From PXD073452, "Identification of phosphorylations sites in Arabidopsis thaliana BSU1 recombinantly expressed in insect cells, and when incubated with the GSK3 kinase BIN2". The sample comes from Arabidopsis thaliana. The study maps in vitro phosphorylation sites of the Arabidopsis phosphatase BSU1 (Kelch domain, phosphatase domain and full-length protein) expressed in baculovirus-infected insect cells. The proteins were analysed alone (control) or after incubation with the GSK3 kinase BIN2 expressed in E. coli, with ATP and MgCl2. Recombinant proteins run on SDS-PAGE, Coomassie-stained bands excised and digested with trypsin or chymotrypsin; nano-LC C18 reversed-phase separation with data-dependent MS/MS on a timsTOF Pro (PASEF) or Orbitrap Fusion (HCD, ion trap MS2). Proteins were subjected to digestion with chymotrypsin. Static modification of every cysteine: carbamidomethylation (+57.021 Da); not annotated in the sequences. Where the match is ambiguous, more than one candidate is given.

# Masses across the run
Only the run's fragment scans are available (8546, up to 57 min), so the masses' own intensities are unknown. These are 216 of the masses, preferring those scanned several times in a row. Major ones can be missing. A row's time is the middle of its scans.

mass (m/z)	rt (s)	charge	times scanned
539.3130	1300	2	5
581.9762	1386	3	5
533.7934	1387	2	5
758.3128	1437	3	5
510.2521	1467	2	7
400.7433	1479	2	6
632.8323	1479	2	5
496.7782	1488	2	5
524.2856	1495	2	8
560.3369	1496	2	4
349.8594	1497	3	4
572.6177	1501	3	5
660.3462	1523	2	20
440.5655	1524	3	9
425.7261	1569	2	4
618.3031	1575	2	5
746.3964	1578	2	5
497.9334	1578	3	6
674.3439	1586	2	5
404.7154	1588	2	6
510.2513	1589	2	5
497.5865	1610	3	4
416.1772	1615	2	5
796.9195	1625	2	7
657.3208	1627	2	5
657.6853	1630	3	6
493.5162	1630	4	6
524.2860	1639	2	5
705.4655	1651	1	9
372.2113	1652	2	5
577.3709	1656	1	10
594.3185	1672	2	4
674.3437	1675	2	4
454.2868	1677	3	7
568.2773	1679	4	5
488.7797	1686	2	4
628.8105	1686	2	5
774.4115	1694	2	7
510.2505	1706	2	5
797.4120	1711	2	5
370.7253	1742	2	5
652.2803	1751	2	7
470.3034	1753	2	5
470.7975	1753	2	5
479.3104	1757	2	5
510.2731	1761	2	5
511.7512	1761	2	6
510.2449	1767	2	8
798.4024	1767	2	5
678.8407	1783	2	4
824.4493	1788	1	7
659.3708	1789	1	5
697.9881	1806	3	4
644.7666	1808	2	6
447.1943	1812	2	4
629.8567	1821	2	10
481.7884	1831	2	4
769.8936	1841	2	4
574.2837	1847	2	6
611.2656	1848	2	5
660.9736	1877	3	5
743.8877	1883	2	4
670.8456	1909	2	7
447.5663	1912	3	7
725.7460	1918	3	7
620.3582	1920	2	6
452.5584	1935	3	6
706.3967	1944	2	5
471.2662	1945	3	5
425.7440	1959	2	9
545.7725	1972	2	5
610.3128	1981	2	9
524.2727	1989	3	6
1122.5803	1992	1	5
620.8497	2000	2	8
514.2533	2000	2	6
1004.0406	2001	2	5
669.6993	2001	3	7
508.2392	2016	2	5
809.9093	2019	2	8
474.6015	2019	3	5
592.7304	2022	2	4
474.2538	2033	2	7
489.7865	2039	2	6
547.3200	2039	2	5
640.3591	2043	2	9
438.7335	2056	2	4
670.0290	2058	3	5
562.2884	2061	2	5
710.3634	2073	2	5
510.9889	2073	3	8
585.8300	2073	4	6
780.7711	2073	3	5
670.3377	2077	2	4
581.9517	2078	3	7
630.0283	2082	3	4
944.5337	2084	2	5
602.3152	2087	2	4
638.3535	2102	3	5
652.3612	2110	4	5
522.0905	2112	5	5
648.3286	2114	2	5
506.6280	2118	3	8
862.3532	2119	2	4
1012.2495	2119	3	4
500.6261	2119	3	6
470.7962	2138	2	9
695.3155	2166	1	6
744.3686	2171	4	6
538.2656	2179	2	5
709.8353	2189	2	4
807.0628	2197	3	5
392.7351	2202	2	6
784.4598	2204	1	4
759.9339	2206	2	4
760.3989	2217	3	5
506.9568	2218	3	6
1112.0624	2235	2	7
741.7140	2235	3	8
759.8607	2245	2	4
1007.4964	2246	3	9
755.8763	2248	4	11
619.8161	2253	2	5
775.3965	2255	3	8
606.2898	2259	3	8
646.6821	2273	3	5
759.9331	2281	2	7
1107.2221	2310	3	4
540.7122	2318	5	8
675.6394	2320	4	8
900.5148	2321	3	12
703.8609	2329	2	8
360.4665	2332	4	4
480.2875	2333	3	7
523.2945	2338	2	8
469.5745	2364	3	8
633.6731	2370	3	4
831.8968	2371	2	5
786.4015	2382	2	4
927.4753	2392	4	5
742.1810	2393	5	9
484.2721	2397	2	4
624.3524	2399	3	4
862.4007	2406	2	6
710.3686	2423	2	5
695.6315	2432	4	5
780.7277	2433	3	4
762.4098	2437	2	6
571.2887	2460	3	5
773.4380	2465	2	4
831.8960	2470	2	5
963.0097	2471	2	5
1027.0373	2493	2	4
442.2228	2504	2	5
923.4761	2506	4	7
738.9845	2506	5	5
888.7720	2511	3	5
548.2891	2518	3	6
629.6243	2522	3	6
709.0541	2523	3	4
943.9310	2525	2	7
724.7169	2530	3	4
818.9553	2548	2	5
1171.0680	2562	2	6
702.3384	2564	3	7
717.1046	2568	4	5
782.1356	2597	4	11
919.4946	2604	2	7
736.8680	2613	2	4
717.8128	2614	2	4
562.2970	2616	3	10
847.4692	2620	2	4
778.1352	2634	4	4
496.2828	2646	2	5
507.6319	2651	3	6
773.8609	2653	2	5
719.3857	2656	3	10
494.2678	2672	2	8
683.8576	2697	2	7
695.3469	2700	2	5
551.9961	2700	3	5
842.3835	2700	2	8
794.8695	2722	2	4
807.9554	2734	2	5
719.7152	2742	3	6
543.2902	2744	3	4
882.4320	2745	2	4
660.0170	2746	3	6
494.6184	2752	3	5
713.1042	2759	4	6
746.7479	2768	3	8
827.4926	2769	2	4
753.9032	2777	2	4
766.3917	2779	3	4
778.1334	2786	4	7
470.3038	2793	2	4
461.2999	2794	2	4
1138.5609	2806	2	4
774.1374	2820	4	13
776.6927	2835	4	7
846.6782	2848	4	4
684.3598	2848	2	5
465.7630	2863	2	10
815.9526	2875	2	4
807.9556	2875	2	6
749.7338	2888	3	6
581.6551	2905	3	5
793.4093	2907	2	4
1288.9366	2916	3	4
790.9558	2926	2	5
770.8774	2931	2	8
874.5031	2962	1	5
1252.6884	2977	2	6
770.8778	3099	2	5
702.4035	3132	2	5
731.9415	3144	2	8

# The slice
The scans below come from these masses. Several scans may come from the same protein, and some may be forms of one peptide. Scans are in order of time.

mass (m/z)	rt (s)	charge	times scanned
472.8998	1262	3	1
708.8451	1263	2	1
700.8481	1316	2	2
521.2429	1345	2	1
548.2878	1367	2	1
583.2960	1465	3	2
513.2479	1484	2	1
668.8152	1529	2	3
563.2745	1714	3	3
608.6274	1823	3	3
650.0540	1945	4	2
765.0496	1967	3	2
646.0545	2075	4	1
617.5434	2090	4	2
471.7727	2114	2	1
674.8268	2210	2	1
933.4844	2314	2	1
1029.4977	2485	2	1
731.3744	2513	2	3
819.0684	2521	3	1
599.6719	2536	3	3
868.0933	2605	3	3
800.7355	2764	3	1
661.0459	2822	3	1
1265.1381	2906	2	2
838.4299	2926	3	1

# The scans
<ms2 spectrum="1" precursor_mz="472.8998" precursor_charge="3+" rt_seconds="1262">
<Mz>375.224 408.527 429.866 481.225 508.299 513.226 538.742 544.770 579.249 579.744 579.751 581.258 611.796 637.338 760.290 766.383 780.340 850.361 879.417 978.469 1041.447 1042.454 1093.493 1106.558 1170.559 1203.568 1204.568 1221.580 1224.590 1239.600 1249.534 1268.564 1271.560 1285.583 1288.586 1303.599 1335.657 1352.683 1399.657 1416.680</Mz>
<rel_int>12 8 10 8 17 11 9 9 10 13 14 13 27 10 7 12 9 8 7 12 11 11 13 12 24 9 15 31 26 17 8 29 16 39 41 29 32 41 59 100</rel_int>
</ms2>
Interpretation: KKNHEEEM[+15.9949]KDL - 99%
Protein: Keratin, type I cytoskeletal 10 (KRT10, P13645, Homo sapiens) (or a close relative), a common contaminant
Peaks accounted for: 375.224 = y(3), 508.299 = b(4), 513.226 = b(8)-NH3^2+, 637.338 = b(5), 766.383 = b(6), 780.340 = y(6), 978.469 = b(8)-CH4SO, 1042.454 = b(8), 1106.558 = b(9)-CH4SO, 1170.559 = b(9), 1221.580 = b(10)-CH4SO, 1224.590 = y(10)-CH4SO, 1268.564 = b(10)-NH3, 1271.560 = y(10)-NH3, 1285.583 = b(10), 1288.586 = y(10), 1416.680 = parent

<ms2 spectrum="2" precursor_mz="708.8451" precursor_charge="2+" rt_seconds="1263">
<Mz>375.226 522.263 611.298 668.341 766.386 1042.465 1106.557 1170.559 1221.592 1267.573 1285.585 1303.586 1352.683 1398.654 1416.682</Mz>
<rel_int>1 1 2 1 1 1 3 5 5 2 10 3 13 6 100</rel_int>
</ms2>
Same neutral mass as scan 1, at another charge and at about the same time. Shared peaks include scan 1's b(6), b(8), b(9), b(10) and y(3).
Interpretation: KKNHEEEM[+15.9949]KDL - 90%
Protein: Keratin, type I cytoskeletal 10 (KRT10, P13645, Homo sapiens) (or a close relative), a common contaminant
Peaks accounted for: 375.226 = y(3), 522.263 = y(4), 766.386 = b(6), 1042.465 = b(8), 1106.557 = b(9)-CH4SO, 1170.559 = b(9), 1221.592 = b(10)-CH4SO, 1267.573 = b(10)-H2O, 1285.585 = b(10), 1416.682 = parent

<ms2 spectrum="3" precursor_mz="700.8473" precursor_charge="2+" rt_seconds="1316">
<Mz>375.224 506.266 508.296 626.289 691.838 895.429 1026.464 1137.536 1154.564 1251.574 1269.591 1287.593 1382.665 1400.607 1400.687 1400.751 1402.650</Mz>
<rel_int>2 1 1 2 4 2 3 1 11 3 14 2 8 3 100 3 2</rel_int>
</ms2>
Against scan 2, this peptide measures about 16.00 Da lighter. Shared peaks include scan 2's y(3). Moved by the same mass: scan 2's b(8) to 1026.464, b(9) to 1154.564, b(10) to 1269.591, y(4) to 506.266.
Interpretation: KKNHEEEMKDL - 99%
Protein: Keratin, type I cytoskeletal 10 (KRT10, P13645, Homo sapiens) (or a close relative), a common contaminant
Peaks accounted for: 375.224 = y(3), 506.266 = y(4), 508.296 = b(4), 626.289 = b(10)-H2O^2+, 691.838 = parent-H2O^2+, 895.429 = b(7), 1026.464 = b(8), 1137.536 = b(9)-NH3, 1154.564 = b(9), 1251.574 = b(10)-H2O, 1269.591 = b(10), 1400.687 = parent

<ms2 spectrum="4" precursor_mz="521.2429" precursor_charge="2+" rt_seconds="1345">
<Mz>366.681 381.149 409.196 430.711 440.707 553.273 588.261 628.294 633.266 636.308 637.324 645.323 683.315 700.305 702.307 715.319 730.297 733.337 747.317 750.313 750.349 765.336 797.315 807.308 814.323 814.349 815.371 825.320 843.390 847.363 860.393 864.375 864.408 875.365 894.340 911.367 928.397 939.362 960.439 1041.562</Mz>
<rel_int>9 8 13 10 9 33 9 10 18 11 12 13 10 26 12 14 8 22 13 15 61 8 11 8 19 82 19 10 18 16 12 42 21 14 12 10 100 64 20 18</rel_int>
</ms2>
Interpretation: LNNM[+15.9949]RSQY - 99%
Protein: Keratin, type I cytoskeletal 10 (KRT10, P13645, Homo sapiens) (or a close relative), a common contaminant
Peaks accounted for: 366.681 = b(6)^2+, 430.711 = b(7)^2+, 553.273 = y(4), 628.294 = b(5)-NH3, 636.308 = y(5)-CH4SO, 645.323 = b(5), 700.305 = y(5), 715.319 = b(6)-NH3, 750.349 = y(6)-CH4SO, 797.315 = y(6)-NH3, 814.349 = y(6), 843.390 = b(7)-NH3, 860.393 = b(7), 911.367 = y(7)-NH3, 928.397 = y(7)

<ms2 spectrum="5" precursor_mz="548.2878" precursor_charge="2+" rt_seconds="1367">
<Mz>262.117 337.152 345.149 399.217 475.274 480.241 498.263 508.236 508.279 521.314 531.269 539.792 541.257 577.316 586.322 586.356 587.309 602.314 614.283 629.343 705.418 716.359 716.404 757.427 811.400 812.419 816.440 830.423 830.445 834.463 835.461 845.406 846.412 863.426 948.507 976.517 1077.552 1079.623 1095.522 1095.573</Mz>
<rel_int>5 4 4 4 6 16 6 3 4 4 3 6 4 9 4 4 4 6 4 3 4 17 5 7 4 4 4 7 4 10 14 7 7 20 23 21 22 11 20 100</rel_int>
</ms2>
Interpretation: FNEKSKELT - 99%
Protein: Keratin, type I cytoskeletal 10 (KRT10, P13645, Homo sapiens) (or a close relative), a common contaminant
Peaks accounted for: 262.117 = b(2), 480.241 = b(8)-NH3^2+, 577.316 = y(5), 705.418 = y(6), 816.440 = y(7)-H2O, 834.463 = y(7), 846.412 = b(7)-NH3, 863.426 = b(7), 948.507 = y(8), 976.517 = b(8), 1095.573 = parent

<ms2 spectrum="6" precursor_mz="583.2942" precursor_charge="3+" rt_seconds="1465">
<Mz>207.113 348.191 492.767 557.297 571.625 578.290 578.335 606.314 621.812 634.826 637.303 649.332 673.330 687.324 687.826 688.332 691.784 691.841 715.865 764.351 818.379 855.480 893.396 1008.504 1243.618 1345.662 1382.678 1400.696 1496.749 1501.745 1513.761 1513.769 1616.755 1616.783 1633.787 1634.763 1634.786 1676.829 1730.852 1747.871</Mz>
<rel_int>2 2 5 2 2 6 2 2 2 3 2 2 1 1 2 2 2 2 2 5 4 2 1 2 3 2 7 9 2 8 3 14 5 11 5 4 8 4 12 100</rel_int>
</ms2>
Against scan 3, this peptide measures about 347.18 Da heavier. Moved by the same mass: that scan's b(4) to 855.480 (b(7) here), b(9) to 1501.745 (b(12) here), b(10) to 1616.783 (b(13) here).
Interpretation: AYLKKNHEEEMKDL - 99%
Protein: Keratin, type I cytoskeletal 10 (KRT10, P13645, Homo sapiens) (or a close relative), a common contaminant
Peaks accounted for: 207.113 = a(2), 348.191 = b(3), 492.767 = b(8)^2+, 557.297 = b(9)^2+, 621.812 = b(10)^2+, 687.324 = b(11)^2+, 687.826 = b(11)^2+ iso1, 688.332 = b(11)^2+ iso2, 691.841 = y(11)-H2O^2+, 764.351 = y(6), 855.480 = b(7), 893.396 = y(7), 1382.678 = y(11)-H2O, 1400.696 = y(11), 1496.749 = y(12)-NH3, 1501.745 = b(12), 1513.769 = y(12), 1616.783 = b(13), 1676.829 = y(13), 1747.871 = parent

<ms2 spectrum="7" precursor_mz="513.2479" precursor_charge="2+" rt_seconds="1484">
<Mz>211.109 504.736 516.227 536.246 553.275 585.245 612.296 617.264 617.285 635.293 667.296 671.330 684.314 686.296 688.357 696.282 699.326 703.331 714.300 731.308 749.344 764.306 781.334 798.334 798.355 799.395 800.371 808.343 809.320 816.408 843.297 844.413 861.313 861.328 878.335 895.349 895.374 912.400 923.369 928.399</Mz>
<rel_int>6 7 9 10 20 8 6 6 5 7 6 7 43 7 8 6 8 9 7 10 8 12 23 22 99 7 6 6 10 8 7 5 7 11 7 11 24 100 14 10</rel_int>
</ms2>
Compared with scan 4, the neutral mass is about 15.99 Da lighter. Recurring here: scan 4's y(4). Moved by the same mass: scan 4's b(7) to 844.413, y(5) to 684.314, y(6) to 798.355, y(7) to 912.400.
Interpretation: LNNMRSQY - 99%
Protein: Keratin, type I cytoskeletal 10 (KRT10, P13645, Homo sapiens) (or a close relative), a common contaminant
Peaks accounted for: 211.109 = b(2)-NH3, 504.736 = parent-NH3^2+, 536.246 = y(4)-NH3, 553.275 = y(4), 612.296 = b(5)-NH3, 667.296 = y(5)-NH3, 684.314 = y(5), 699.326 = b(6)-NH3, 781.334 = y(6)-NH3, 798.355 = y(6), 844.413 = b(7), 895.374 = y(7)-NH3, 912.400 = y(7)

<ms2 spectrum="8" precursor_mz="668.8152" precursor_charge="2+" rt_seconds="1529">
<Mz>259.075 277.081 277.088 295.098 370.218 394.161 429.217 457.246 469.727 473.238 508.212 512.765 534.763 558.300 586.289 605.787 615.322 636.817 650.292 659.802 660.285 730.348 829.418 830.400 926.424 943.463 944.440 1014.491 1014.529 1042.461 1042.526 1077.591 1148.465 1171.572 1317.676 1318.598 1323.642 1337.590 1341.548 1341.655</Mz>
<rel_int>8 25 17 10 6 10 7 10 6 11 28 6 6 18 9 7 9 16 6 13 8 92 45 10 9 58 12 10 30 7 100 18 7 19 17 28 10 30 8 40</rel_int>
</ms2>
Interpretation: RNVSTGDVNVEM[+15.9949] - 99%
Protein: Keratin, type I cytoskeletal 10 (KRT10, P13645, Homo sapiens) (or a close relative), a common contaminant
Peaks accounted for: 277.088 = y(2)-H2O, 295.098 = y(2), 370.218 = b(3), 394.161 = y(3), 457.246 = b(4), 508.212 = y(4), 512.765 = b(10)-H2O^2+, 558.300 = b(5), 586.289 = b(11)^2+, 615.322 = b(6), 636.817 = parent-CH4SO^2+, 659.802 = parent-H2O^2+, 730.348 = b(7), 829.418 = b(8), 926.424 = b(9)-NH3, 943.463 = b(9), 1014.529 = a(10), 1042.526 = b(10), 1171.572 = b(11)

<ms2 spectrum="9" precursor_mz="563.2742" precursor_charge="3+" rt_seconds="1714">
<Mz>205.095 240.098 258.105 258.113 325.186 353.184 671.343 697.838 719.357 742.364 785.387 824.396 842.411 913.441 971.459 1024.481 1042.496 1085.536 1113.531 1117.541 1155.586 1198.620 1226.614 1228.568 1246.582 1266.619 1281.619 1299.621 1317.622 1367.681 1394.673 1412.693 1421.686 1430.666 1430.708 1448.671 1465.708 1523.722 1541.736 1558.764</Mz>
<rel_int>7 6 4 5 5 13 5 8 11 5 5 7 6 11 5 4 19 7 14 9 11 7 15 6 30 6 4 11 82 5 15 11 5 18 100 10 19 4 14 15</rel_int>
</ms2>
Interpretation: EQLAEQNRKDAEAW - 99%
Protein: Keratin, type I cytoskeletal 10 (KRT10, P13645, Homo sapiens) (or a close relative), a common contaminant
Peaks accounted for: 205.095 = y(1), 240.098 = b(2)-H2O, 353.184 = b(3)-H2O, 697.838 = b(12)-H2O^2+, 742.364 = b(13)^2+, 1117.541 = y(9), 1228.568 = y(10)-H2O, 1246.582 = y(10), 1266.619 = b(11)-NH3, 1299.621 = y(11)-H2O, 1317.622 = y(11), 1394.673 = b(12)-H2O, 1412.693 = b(12), 1430.708 = y(12), 1465.708 = b(13)-H2O, 1541.736 = y(13)-NH3, 1558.764 = y(13)

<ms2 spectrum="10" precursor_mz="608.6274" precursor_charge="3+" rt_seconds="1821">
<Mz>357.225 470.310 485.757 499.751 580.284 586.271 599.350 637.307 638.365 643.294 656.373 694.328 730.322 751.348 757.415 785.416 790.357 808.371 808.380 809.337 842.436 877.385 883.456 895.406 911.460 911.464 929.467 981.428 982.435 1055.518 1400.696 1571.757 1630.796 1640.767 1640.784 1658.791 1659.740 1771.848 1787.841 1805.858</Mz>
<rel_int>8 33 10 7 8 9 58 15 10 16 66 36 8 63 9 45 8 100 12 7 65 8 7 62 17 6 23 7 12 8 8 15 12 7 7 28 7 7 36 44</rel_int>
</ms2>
Interpretation: RSLLEGEGSSGGGGRGGGSF - 99%
Protein: Keratin, type I cytoskeletal 10 (KRT10, P13645, Homo sapiens) (or a close relative), a common contaminant
Peaks accounted for: 357.225 = b(3), 470.310 = b(4), 499.751 = b(10)-H2O^2+, 580.284 = y(6), 599.350 = b(5), 637.307 = y(7), 638.365 = b(6)-H2O, 656.373 = b(6), 694.328 = y(8), 751.348 = y(9), 785.416 = b(7), 790.357 = y(10)-H2O, 808.371 = y(10), 842.436 = b(8), 877.385 = y(11)-H2O, 895.406 = y(11), 911.460 = b(9)-H2O, 929.467 = b(9), 982.435 = y(12), 1055.518 = b(11)-H2O, 1400.696 = b(15), 1571.757 = b(18), 1630.796 = a(19), 1640.767 = b(19)-H2O, 1658.791 = b(19)

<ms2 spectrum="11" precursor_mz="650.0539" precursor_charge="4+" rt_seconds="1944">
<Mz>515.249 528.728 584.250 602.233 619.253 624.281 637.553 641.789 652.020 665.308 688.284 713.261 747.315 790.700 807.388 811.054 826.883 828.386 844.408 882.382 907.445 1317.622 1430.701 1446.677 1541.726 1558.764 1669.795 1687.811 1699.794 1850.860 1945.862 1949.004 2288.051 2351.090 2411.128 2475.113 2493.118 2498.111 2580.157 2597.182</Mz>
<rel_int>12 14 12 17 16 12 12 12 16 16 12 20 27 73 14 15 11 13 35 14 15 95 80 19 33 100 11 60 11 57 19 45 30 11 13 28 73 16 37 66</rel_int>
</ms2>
Compared with scan 9, this peptide measures about 909.39 Da heavier. Recurring here: scan 9's y(11), y(12) and y(13).
Interpretation: NNM[+15.9949]RSQYEQLAEQNRKDAEAW - 90%
Protein: Keratin, type I cytoskeletal 10 (KRT10, P13645, Homo sapiens) (or a close relative), a common contaminant
Peaks accounted for: 584.250 = b(9)^2+, 602.233 = b(5)-NH3, 619.253 = b(5), 747.315 = b(6), 828.386 = y(20)^3+, 844.408 = y(14)^2+, 1317.622 = y(11), 1430.701 = y(12), 1541.726 = y(13)-NH3, 1558.764 = y(13), 1669.795 = y(14)-H2O, 1687.811 = y(14), 1850.860 = y(15), 2351.090 = y(19)-H2O, 2597.182 = parent

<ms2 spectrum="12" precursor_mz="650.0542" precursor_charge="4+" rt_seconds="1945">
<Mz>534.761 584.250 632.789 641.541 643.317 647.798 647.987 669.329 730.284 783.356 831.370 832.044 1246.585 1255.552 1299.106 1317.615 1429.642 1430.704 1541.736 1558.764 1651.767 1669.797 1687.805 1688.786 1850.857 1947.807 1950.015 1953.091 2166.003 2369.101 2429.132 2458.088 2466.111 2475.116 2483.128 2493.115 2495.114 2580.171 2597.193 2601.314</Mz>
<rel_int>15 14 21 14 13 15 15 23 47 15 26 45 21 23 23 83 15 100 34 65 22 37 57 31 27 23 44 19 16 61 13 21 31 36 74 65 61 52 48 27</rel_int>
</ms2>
Same precursor as scan 11 and at about the same time. Recurring here: that scan's b(9)^2+, y(11), y(12), y(13), y(14) and y(15).
Interpretation: NNM[+15.9949]RSQYEQLAEQNRKDAEAW - 90%
Protein: Keratin, type I cytoskeletal 10 (KRT10, P13645, Homo sapiens) (or a close relative), a common contaminant
Peaks accounted for: 584.250 = b(9)^2+, 1246.585 = y(10), 1317.615 = y(11), 1430.704 = y(12), 1541.736 = y(13)-NH3, 1558.764 = y(13), 1669.797 = y(14)-H2O, 1687.805 = y(14), 1850.857 = y(15), 2369.101 = y(19), 2466.111 = y(20)-NH3, 2483.128 = y(20), 2597.193 = parent

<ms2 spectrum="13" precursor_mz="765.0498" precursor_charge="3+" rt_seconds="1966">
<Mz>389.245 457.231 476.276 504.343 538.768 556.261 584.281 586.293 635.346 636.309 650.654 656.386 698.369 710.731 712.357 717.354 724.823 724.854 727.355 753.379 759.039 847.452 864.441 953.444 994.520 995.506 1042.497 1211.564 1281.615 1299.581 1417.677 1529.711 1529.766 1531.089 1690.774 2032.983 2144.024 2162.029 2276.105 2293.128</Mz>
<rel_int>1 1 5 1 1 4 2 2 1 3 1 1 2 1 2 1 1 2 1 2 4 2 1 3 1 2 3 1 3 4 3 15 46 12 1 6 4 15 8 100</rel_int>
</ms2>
Interpretation: AEQNRKDAEAWFNEKSKEL - 90%
Protein: Keratin, type I cytoskeletal 10 (KRT10, P13645, Homo sapiens) (or a close relative), a common contaminant
Peaks accounted for: 389.245 = y(3), 457.231 = b(8)^2+, 476.276 = y(4), 717.354 = y(12)-H2O^2+, 759.039 = parent-H2O^3+, 847.452 = y(7), 994.520 = y(8), 1042.497 = b(9), 1281.615 = b(11)-H2O, 2032.983 = b(17), 2144.024 = b(18)-H2O, 2162.029 = b(18), 2293.128 = parent

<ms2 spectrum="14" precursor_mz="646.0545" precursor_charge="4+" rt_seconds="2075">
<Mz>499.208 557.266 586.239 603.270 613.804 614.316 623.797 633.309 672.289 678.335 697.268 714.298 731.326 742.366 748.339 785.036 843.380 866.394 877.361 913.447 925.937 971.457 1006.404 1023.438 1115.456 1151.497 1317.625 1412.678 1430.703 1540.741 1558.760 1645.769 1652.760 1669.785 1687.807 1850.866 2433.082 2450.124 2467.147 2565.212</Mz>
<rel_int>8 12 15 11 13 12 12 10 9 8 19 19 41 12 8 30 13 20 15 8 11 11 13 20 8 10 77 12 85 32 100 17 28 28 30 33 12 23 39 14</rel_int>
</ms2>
Relative to scan 11, this peptide measures about 16.00 Da lighter. Recurring here: scan 11's y(11), y(12), y(13), y(14) and y(15). Moved by the same mass: that scan's b(5) to 603.270, b(6) to 731.326.
Interpretation: NNMRSQYEQLAEQNRKDAEAW - 90%
Protein: Keratin, type I cytoskeletal 10 (KRT10, P13645, Homo sapiens) (or a close relative), a common contaminant
Peaks accounted for: 499.208 = b(4)-NH3, 586.239 = b(5)-NH3, 603.270 = b(5), 623.797 = y(10)^2+, 714.298 = b(6)-NH3, 731.326 = b(6), 785.036 = y(19)^3+, 877.361 = b(7)-NH3, 925.937 = y(15)^2+, 971.457 = y(8)-H2O, 1006.404 = b(8)-NH3, 1023.438 = b(8), 1151.497 = b(9), 1317.625 = y(11), 1412.678 = y(12)-H2O, 1430.703 = y(12), 1540.741 = y(13)-H2O, 1558.760 = y(13), 1669.785 = y(14)-H2O, 1687.807 = y(14), 1850.866 = y(15), 2450.124 = y(20)-NH3, 2467.147 = y(20)

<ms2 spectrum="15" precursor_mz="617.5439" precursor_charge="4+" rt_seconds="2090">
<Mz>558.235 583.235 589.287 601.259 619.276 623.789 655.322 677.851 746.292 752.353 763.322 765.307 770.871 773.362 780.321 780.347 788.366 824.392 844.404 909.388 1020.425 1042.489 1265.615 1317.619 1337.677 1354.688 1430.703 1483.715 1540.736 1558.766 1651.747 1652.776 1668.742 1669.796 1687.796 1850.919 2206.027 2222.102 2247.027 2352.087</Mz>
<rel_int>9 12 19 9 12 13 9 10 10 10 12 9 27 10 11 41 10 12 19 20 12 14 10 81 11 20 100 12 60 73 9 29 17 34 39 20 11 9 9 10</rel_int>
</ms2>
Relative to scan 14, this peptide measures about 114.04 Da lighter. Shared peaks include that scan's y(10)^2+, y(11), y(12), y(13) and y(14). Shifted by that mass: scan 14's b(8) to 909.388 (b(7) here).
Interpretation: NMRSQYEQLAEQNRKDAEAW - 90%
Protein: Keratin, type I cytoskeletal 10 (KRT10, P13645, Homo sapiens) (or a close relative), a common contaminant
Peaks accounted for: 623.789 = y(10)^2+, 752.353 = a(6), 763.322 = b(6)-NH3, 770.871 = y(13)-H2O^2+, 780.347 = b(6), 844.404 = y(14)^2+, 909.388 = b(7), 1020.425 = b(8)-NH3, 1317.619 = y(11), 1430.703 = y(12), 1540.736 = y(13)-H2O, 1558.766 = y(13), 1669.796 = y(14)-H2O, 1687.796 = y(14)

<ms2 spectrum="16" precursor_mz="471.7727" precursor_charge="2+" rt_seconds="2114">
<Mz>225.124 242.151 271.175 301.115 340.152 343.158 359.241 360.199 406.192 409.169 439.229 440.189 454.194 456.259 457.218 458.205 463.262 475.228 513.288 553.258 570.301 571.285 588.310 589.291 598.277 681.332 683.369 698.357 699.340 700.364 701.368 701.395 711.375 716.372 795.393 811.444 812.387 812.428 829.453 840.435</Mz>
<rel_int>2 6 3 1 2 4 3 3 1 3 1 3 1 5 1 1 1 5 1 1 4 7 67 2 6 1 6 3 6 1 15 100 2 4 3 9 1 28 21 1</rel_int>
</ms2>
Interpretation: LQIDNARL - 99%
Protein: Keratin, type I cytoskeletal 10 (KRT10, P13645, Homo sapiens) (or a close relative), a common contaminant
Peaks accounted for: 225.124 = b(2)-NH3, 242.151 = b(2), 271.175 = y(2)-NH3, 301.115 = internal DNA, 359.241 = y(3), 456.259 = y(4)-NH3, 457.218 = internal DNAR, 463.262 = parent-NH3^2+, 570.301 = y(5)-H2O, 571.285 = y(5)-NH3, 588.310 = y(5), 701.395 = y(6), 811.444 = b(7), 812.428 = y(7)-NH3, 829.453 = y(7)

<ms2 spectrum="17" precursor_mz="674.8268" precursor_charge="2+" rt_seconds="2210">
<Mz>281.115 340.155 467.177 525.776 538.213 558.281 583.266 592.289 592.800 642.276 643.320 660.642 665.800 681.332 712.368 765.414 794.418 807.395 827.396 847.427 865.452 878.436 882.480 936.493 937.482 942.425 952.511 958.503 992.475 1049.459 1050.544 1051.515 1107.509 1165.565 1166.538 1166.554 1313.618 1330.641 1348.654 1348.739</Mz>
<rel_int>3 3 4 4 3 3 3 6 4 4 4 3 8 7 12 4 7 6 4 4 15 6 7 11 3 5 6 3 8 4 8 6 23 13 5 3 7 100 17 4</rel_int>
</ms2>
Interpretation: QIDNARLAADDF - 99%
Protein: Keratin, type I cytoskeletal 10 (KRT10, P13645, Homo sapiens) (or a close relative), a common contaminant
Peaks accounted for: 281.115 = y(2), 340.155 = b(3)-NH3, 467.177 = y(4), 525.776 = b(10)-H2O^2+, 538.213 = y(5), 592.289 = b(11)^2+, 681.332 = b(6)-NH3, 794.418 = b(7)-NH3, 807.395 = y(7), 865.452 = b(8)-NH3, 878.436 = y(8), 882.480 = b(8), 936.493 = b(9)-NH3, 992.475 = y(9), 1051.515 = b(10)-NH3, 1107.509 = y(10), 1165.565 = b(11)-H2O, 1166.538 = b(11)-NH3, 1348.654 = parent

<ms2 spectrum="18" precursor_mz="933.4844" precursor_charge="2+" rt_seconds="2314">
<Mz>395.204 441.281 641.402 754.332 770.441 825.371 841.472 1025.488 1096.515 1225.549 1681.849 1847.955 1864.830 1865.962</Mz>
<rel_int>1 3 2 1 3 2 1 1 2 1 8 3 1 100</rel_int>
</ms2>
Interpretation: ALKQSLEASLAETEGRY - 99%
Protein: Keratin, type I cytoskeletal 10 (KRT10, P13645, Homo sapiens) (or a close relative), a common contaminant
Peaks accounted for: 395.204 = y(3), 441.281 = b(4), 641.402 = b(6), 754.332 = y(6), 770.441 = b(7), 825.371 = y(7), 841.472 = b(8), 1025.488 = y(9), 1096.515 = y(10), 1225.549 = y(11), 1681.849 = y(15), 1865.962 = parent

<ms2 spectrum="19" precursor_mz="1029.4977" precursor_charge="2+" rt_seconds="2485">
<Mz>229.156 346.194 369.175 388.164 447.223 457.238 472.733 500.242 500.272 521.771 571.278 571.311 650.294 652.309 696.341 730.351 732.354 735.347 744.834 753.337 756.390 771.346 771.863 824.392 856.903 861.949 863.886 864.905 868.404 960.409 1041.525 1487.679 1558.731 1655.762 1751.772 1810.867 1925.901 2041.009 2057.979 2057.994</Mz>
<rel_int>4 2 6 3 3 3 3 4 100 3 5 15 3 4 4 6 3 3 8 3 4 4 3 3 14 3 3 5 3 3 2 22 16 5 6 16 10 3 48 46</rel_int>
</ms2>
Interpretation: RNVSTGDVNVEMNAAPGVDL - 90%
Protein: Keratin, type I cytoskeletal 10 (KRT10, P13645, Homo sapiens) (or a close relative), a common contaminant
Peaks accounted for: 346.194 = y(3), 369.175 = internal PGVD, 388.164 = internal MNAA, 500.272 = y(5), 521.771 = b(10)^2+, 571.311 = y(6), 730.351 = b(7), 735.347 = b(14)-H2O^2+, 756.390 = y(8), 771.346 = b(15)-NH3^2+, 856.903 = b(17)^2+, 1487.679 = b(14), 1558.731 = b(15), 1655.762 = b(16), 2057.994 = parent

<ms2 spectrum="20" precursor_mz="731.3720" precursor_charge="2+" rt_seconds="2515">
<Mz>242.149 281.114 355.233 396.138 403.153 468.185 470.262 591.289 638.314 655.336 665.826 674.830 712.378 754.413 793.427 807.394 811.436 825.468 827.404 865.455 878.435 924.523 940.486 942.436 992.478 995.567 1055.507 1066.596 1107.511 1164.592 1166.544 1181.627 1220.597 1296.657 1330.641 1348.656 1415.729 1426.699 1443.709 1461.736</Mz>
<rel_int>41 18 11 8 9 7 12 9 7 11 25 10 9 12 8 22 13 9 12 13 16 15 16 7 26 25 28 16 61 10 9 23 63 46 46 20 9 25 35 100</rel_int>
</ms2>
Against scan 17, the neutral mass is about 113.09 Da heavier. Recurring here: that scan's y(2), y(7), y(8), y(9) and y(10). Moved by the same mass: scan 17's b(8) to 995.567 (b(9) here).
Interpretation: LQIDNARLAADDF - 99%
Protein: Keratin, type I cytoskeletal 10 (KRT10, P13645, Homo sapiens) (or a close relative), a common contaminant
Peaks accounted for: 242.149 = b(2), 281.114 = y(2), 355.233 = b(3), 396.138 = y(3), 470.262 = b(4), 638.314 = b(6)-NH3, 655.336 = b(6), 665.826 = y(12)-H2O^2+, 674.830 = y(12)^2+, 793.427 = b(7)-H2O, 807.394 = y(7), 811.436 = b(7), 878.435 = y(8), 924.523 = b(8), 992.478 = y(9), 995.567 = b(9), 1066.596 = b(10), 1107.511 = y(10), 1164.592 = b(11)-NH3, 1181.627 = b(11), 1220.597 = y(11), 1296.657 = b(12), 1330.641 = y(12)-H2O, 1348.656 = y(12), 1461.736 = parent

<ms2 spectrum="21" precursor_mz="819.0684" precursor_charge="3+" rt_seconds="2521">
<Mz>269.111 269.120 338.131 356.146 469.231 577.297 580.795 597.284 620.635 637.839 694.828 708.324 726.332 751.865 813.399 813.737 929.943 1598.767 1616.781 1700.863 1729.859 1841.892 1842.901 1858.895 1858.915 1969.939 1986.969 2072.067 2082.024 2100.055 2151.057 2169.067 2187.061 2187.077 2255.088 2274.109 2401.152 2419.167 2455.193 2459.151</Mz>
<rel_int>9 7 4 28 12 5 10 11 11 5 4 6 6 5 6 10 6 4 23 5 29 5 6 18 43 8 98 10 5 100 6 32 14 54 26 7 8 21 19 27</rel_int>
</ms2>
Interpretation: NEKSKELTTEIDNNIEQISSY - 90%
Protein: Keratin, type I cytoskeletal 10 (KRT10, P13645, Homo sapiens) (or a close relative), a common contaminant
Peaks accounted for: 269.111 = y(2), 338.131 = y(3)-H2O, 356.146 = y(3), 469.231 = y(4), 580.795 = b(10)^2+, 597.284 = y(5), 708.324 = y(6)-H2O, 726.332 = y(6), 751.865 = b(13)^2+, 813.399 = parent-NH3^3+, 813.737 = parent-NH3^3+ iso1, 929.943 = b(16)^2+, 1598.767 = b(14)-H2O, 1616.781 = b(14), 1729.859 = b(15), 1841.892 = b(16)-NH3, 1842.901 = b(16)-NH3 iso1, 1858.895 = b(16), 1969.939 = b(17)-NH3, 1986.969 = b(17), 2082.024 = b(18)-H2O, 2100.055 = b(18), 2169.067 = b(19)-H2O, 2187.077 = b(19), 2274.109 = b(20), 2455.193 = parent

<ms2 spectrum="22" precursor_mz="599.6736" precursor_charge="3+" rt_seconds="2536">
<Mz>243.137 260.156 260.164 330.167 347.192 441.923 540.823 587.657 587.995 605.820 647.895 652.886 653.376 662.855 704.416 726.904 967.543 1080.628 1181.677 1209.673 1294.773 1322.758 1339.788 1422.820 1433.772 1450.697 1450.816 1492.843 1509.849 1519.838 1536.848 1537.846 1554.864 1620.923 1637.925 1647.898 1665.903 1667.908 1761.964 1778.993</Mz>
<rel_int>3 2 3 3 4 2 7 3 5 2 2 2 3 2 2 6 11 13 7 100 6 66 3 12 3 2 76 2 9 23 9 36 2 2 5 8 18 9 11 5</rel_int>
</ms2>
Interpretation: RRNVQALEIELQSQL - 99%
Protein: Keratin, type I cytoskeletal 10 (KRT10, P13645, Homo sapiens) (or a close relative), a common contaminant
Peaks accounted for: 243.137 = y(2)-NH3, 260.164 = y(2), 330.167 = y(3)-NH3, 347.192 = y(3), 540.823 = b(9)^2+, 967.543 = b(8), 1080.628 = b(9), 1181.677 = a(10), 1209.673 = b(10), 1322.758 = b(11), 1422.820 = a(12), 1450.816 = b(12), 1509.849 = a(13), 1519.838 = b(13)-H2O, 1537.846 = b(13), 1647.898 = b(14)-H2O, 1665.903 = b(14)

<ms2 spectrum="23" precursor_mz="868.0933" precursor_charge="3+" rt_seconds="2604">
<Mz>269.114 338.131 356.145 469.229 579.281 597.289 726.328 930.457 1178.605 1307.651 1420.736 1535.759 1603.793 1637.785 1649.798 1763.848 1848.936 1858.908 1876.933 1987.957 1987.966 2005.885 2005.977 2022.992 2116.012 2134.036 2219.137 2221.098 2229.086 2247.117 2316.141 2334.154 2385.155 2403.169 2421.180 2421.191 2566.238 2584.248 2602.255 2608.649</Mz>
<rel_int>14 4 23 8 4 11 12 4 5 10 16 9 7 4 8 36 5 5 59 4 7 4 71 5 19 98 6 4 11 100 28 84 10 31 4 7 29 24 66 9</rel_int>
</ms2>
Compared with scan 21, the neutral mass is about 147.07 Da heavier. Recurring here: scan 21's y(2), y(3), y(4), y(5) and y(6). Shifted by that mass: scan 21's b(14) to 1763.848 (b(15) here), b(15) to 1876.933 (b(16) here), b(16) to 2005.977 (b(17) here), b(17) to 2134.036 (b(18) here), b(18) to 2247.117 (b(19) here).
Interpretation: FNEKSKELTTEIDNNIEQISSY - 99%
Protein: Keratin, type I cytoskeletal 10 (KRT10, P13645, Homo sapiens) (or a close relative), a common contaminant
Peaks accounted for: 269.114 = y(2), 338.131 = y(3)-H2O, 356.145 = y(3), 469.229 = y(4), 579.281 = y(5)-H2O, 597.289 = y(5), 726.328 = y(6), 930.457 = b(16)-NH3^2+, 1178.605 = b(10), 1307.651 = b(11), 1420.736 = b(12), 1535.759 = b(13), 1649.798 = b(14), 1763.848 = b(15), 1848.936 = a(16), 1858.908 = b(16)-H2O, 1876.933 = b(16), 1987.957 = b(17)-H2O, 2005.977 = b(17), 2116.012 = b(18)-H2O, 2134.036 = b(18), 2247.117 = b(19), 2316.141 = b(20)-H2O, 2334.154 = b(20), 2403.169 = b(21)-H2O, 2421.180 = b(21), 2602.255 = parent

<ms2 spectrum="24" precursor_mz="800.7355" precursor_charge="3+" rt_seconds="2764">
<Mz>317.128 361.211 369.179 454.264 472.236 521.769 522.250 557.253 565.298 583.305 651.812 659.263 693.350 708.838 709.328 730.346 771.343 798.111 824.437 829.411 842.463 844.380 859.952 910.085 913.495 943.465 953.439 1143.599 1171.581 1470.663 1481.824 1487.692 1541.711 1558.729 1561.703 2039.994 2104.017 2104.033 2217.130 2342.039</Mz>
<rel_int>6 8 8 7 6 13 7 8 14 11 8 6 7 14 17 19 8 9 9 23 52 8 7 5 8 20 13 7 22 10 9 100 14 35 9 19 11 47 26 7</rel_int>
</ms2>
Relative to scan 19, the neutral mass is about 342.20 Da heavier. The peaks in common include scan 19's b(7), b(10)^2+, b(14) and b(15). Moved by the same mass: scan 19's y(5) to 842.463 (y(8) here), y(6) to 913.495 (y(9) here).
Interpretation: RNVSTGDVNVEMNAAPGVDLTQL - 90%
Protein: Keratin, type I cytoskeletal 10 (KRT10, P13645, Homo sapiens) (or a close relative), a common contaminant
Peaks accounted for: 317.128 = internal MNA, 361.211 = y(3), 369.179 = internal PGVD, 472.236 = b(9)^2+, 521.769 = b(10)^2+, 651.812 = b(12)^2+, 708.838 = b(13)^2+, 730.346 = b(7), 771.343 = b(15)-NH3^2+, 829.411 = b(8), 842.463 = y(8), 913.495 = y(9), 943.465 = b(9), 1171.581 = b(11), 1470.663 = b(14)-NH3, 1487.692 = b(14), 1541.711 = b(15)-NH3, 1558.729 = b(15), 2039.994 = b(20)

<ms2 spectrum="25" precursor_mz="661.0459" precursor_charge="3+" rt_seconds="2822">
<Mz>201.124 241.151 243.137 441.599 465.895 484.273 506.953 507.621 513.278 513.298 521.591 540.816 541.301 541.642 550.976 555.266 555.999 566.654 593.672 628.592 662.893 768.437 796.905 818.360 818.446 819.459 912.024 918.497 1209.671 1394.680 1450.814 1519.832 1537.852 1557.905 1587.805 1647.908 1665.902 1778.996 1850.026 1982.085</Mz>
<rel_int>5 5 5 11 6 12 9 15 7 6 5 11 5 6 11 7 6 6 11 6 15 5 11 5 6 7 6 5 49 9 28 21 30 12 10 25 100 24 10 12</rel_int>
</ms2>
Relative to scan 22, the neutral mass is about 184.12 Da heavier. Recurring here: that scan's b(9)^2+, b(10), b(12), b(13) and b(14).
Interpretation: RRNVQALEIELQSQLAL - 99%
Protein: Keratin, type I cytoskeletal 10 (KRT10, P13645, Homo sapiens) (or a close relative), a common contaminant
Peaks accounted for: 484.273 = b(8)^2+, 513.298 = y(5)-H2O, 540.816 = b(9)^2+, 1209.671 = b(10), 1450.814 = b(12), 1519.832 = b(13)-H2O, 1537.852 = b(13), 1647.908 = b(14)-H2O, 1665.902 = b(14), 1778.996 = b(15), 1850.026 = b(16)

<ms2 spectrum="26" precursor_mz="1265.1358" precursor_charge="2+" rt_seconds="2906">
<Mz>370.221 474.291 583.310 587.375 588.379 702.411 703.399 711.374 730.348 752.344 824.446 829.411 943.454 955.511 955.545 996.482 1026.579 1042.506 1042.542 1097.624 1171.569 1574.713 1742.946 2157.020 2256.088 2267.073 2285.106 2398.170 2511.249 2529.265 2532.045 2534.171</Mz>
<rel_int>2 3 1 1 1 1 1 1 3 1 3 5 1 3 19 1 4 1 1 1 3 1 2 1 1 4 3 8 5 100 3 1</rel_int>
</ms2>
Relative to scan 8, this peptide measures about 1192.64 Da heavier. The peaks in common include scan 8's b(3), b(7), b(8), b(9), b(10) and b(11).
Interpretation: RNVSTGDVNVEM[+15.9949]NAAPGVDLTQLL - 99%
Protein: Keratin, type I cytoskeletal 10 (KRT10, P13645, Homo sapiens) (or a close relative), a common contaminant
Peaks accounted for: 370.221 = b(3), 474.291 = y(4), 583.310 = internal PGVDLT, 587.375 = y(5), 702.411 = y(6), 730.348 = b(7), 752.344 = b(14)^2+, 829.411 = b(8), 943.454 = b(9), 955.545 = y(9), 1026.579 = y(10), 1042.542 = b(10), 1097.624 = y(11), 1171.569 = b(11), 1574.713 = b(15), 2157.020 = b(21), 2267.073 = b(22)-H2O, 2285.106 = b(22), 2398.170 = b(23), 2529.265 = parent

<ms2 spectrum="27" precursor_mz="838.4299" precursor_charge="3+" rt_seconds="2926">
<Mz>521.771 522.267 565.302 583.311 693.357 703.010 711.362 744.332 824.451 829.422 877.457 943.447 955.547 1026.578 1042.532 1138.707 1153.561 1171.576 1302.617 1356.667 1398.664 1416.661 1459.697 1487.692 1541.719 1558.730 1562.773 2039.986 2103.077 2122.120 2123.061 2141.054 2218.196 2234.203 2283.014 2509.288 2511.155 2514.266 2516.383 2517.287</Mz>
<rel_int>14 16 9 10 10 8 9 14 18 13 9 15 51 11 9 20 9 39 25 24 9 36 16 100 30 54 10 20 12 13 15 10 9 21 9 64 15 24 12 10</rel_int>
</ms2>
Against scan 26, this peptide measures about 15.99 Da lighter. Recurring here: that scan's b(8), b(10), b(11), y(9) and y(10). Shifted by that mass: scan 26's b(15) to 1558.730, b(21) to 2141.054.
Interpretation: RNVSTGDVNVEMNAAPGVDLTQLL - 90%
Protein: Keratin, type I cytoskeletal 10 (KRT10, P13645, Homo sapiens) (or a close relative), a common contaminant
Peaks accounted for: 521.771 = b(10)^2+, 583.311 = internal PGVDLT, 829.422 = b(8), 955.547 = y(9), 1026.578 = y(10), 1042.532 = b(10), 1153.561 = b(11)-H2O, 1171.576 = b(11), 1302.617 = b(12), 1398.664 = b(13)-H2O, 1416.661 = b(13), 1459.697 = a(14), 1487.692 = b(14), 1541.719 = b(15)-NH3, 1558.730 = b(15), 2039.986 = b(20), 2141.054 = b(21)

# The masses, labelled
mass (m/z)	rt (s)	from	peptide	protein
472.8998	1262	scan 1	KKNHEEEM[+15.9949]KDL	KRT10 of Homo sapiens (or a close relative), a contaminant
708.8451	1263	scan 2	KKNHEEEM[+15.9949]KDL	KRT10 of Homo sapiens (or a close relative), a contaminant
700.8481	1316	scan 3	KKNHEEEMKDL	KRT10 of Homo sapiens (or a close relative), a contaminant
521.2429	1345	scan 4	LNNM[+15.9949]RSQY	KRT10 of Homo sapiens (or a close relative), a contaminant
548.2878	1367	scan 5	FNEKSKELT	KRT10 of Homo sapiens (or a close relative), a contaminant
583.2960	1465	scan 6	AYLKKNHEEEMKDL	KRT10 of Homo sapiens (or a close relative), a contaminant
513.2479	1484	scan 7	LNNMRSQY	KRT10 of Homo sapiens (or a close relative), a contaminant
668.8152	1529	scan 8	RNVSTGDVNVEM[+15.9949]	KRT10 of Homo sapiens (or a close relative), a contaminant
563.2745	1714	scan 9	EQLAEQNRKDAEAW	KRT10 of Homo sapiens (or a close relative), a contaminant
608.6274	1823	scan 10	RSLLEGEGSSGGGGRGGGSF	KRT10 of Homo sapiens (or a close relative), a contaminant
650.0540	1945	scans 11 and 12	NNM[+15.9949]RSQYEQLAEQNRKDAEAW	KRT10 of Homo sapiens (or a close relative), a contaminant
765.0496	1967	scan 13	AEQNRKDAEAWFNEKSKEL	KRT10 of Homo sapiens (or a close relative), a contaminant
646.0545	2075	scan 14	NNMRSQYEQLAEQNRKDAEAW	KRT10 of Homo sapiens (or a close relative), a contaminant
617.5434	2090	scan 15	NMRSQYEQLAEQNRKDAEAW	KRT10 of Homo sapiens (or a close relative), a contaminant
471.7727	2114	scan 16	LQIDNARL	KRT10 of Homo sapiens (or a close relative), a contaminant
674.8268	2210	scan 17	QIDNARLAADDF	KRT10 of Homo sapiens (or a close relative), a contaminant
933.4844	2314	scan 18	ALKQSLEASLAETEGRY	KRT10 of Homo sapiens (or a close relative), a contaminant
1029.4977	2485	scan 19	RNVSTGDVNVEMNAAPGVDL	KRT10 of Homo sapiens (or a close relative), a contaminant
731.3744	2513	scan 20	LQIDNARLAADDF	KRT10 of Homo sapiens (or a close relative), a contaminant
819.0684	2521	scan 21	NEKSKELTTEIDNNIEQISSY	KRT10 of Homo sapiens (or a close relative), a contaminant
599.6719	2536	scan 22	RRNVQALEIELQSQL	KRT10 of Homo sapiens (or a close relative), a contaminant
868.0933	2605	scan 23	FNEKSKELTTEIDNNIEQISSY	KRT10 of Homo sapiens (or a close relative), a contaminant
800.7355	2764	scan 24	RNVSTGDVNVEMNAAPGVDLTQL	KRT10 of Homo sapiens (or a close relative), a contaminant
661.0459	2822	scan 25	RRNVQALEIELQSQLAL	KRT10 of Homo sapiens (or a close relative), a contaminant
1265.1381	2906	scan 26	RNVSTGDVNVEM[+15.9949]NAAPGVDLTQLL	KRT10 of Homo sapiens (or a close relative), a contaminant
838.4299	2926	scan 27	RNVSTGDVNVEMNAAPGVDLTQLL	KRT10 of Homo sapiens (or a close relative), a contaminant

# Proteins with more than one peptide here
- Scans 1, 2, 3, 4, 5, 6, 7, 8, 9, 10, 11, 12, 13, 14, 15, 16, 17, 18, 19, 20, 21, 22, 23, 24, 25, 26 and 27: 21 peptides of Keratin, type I cytoskeletal 10 (KRT10, P13645, Homo sapiens), a common contaminant. These scans cover residues 222-234, 281-361, 369-400 and 450-469 of its 584 residues.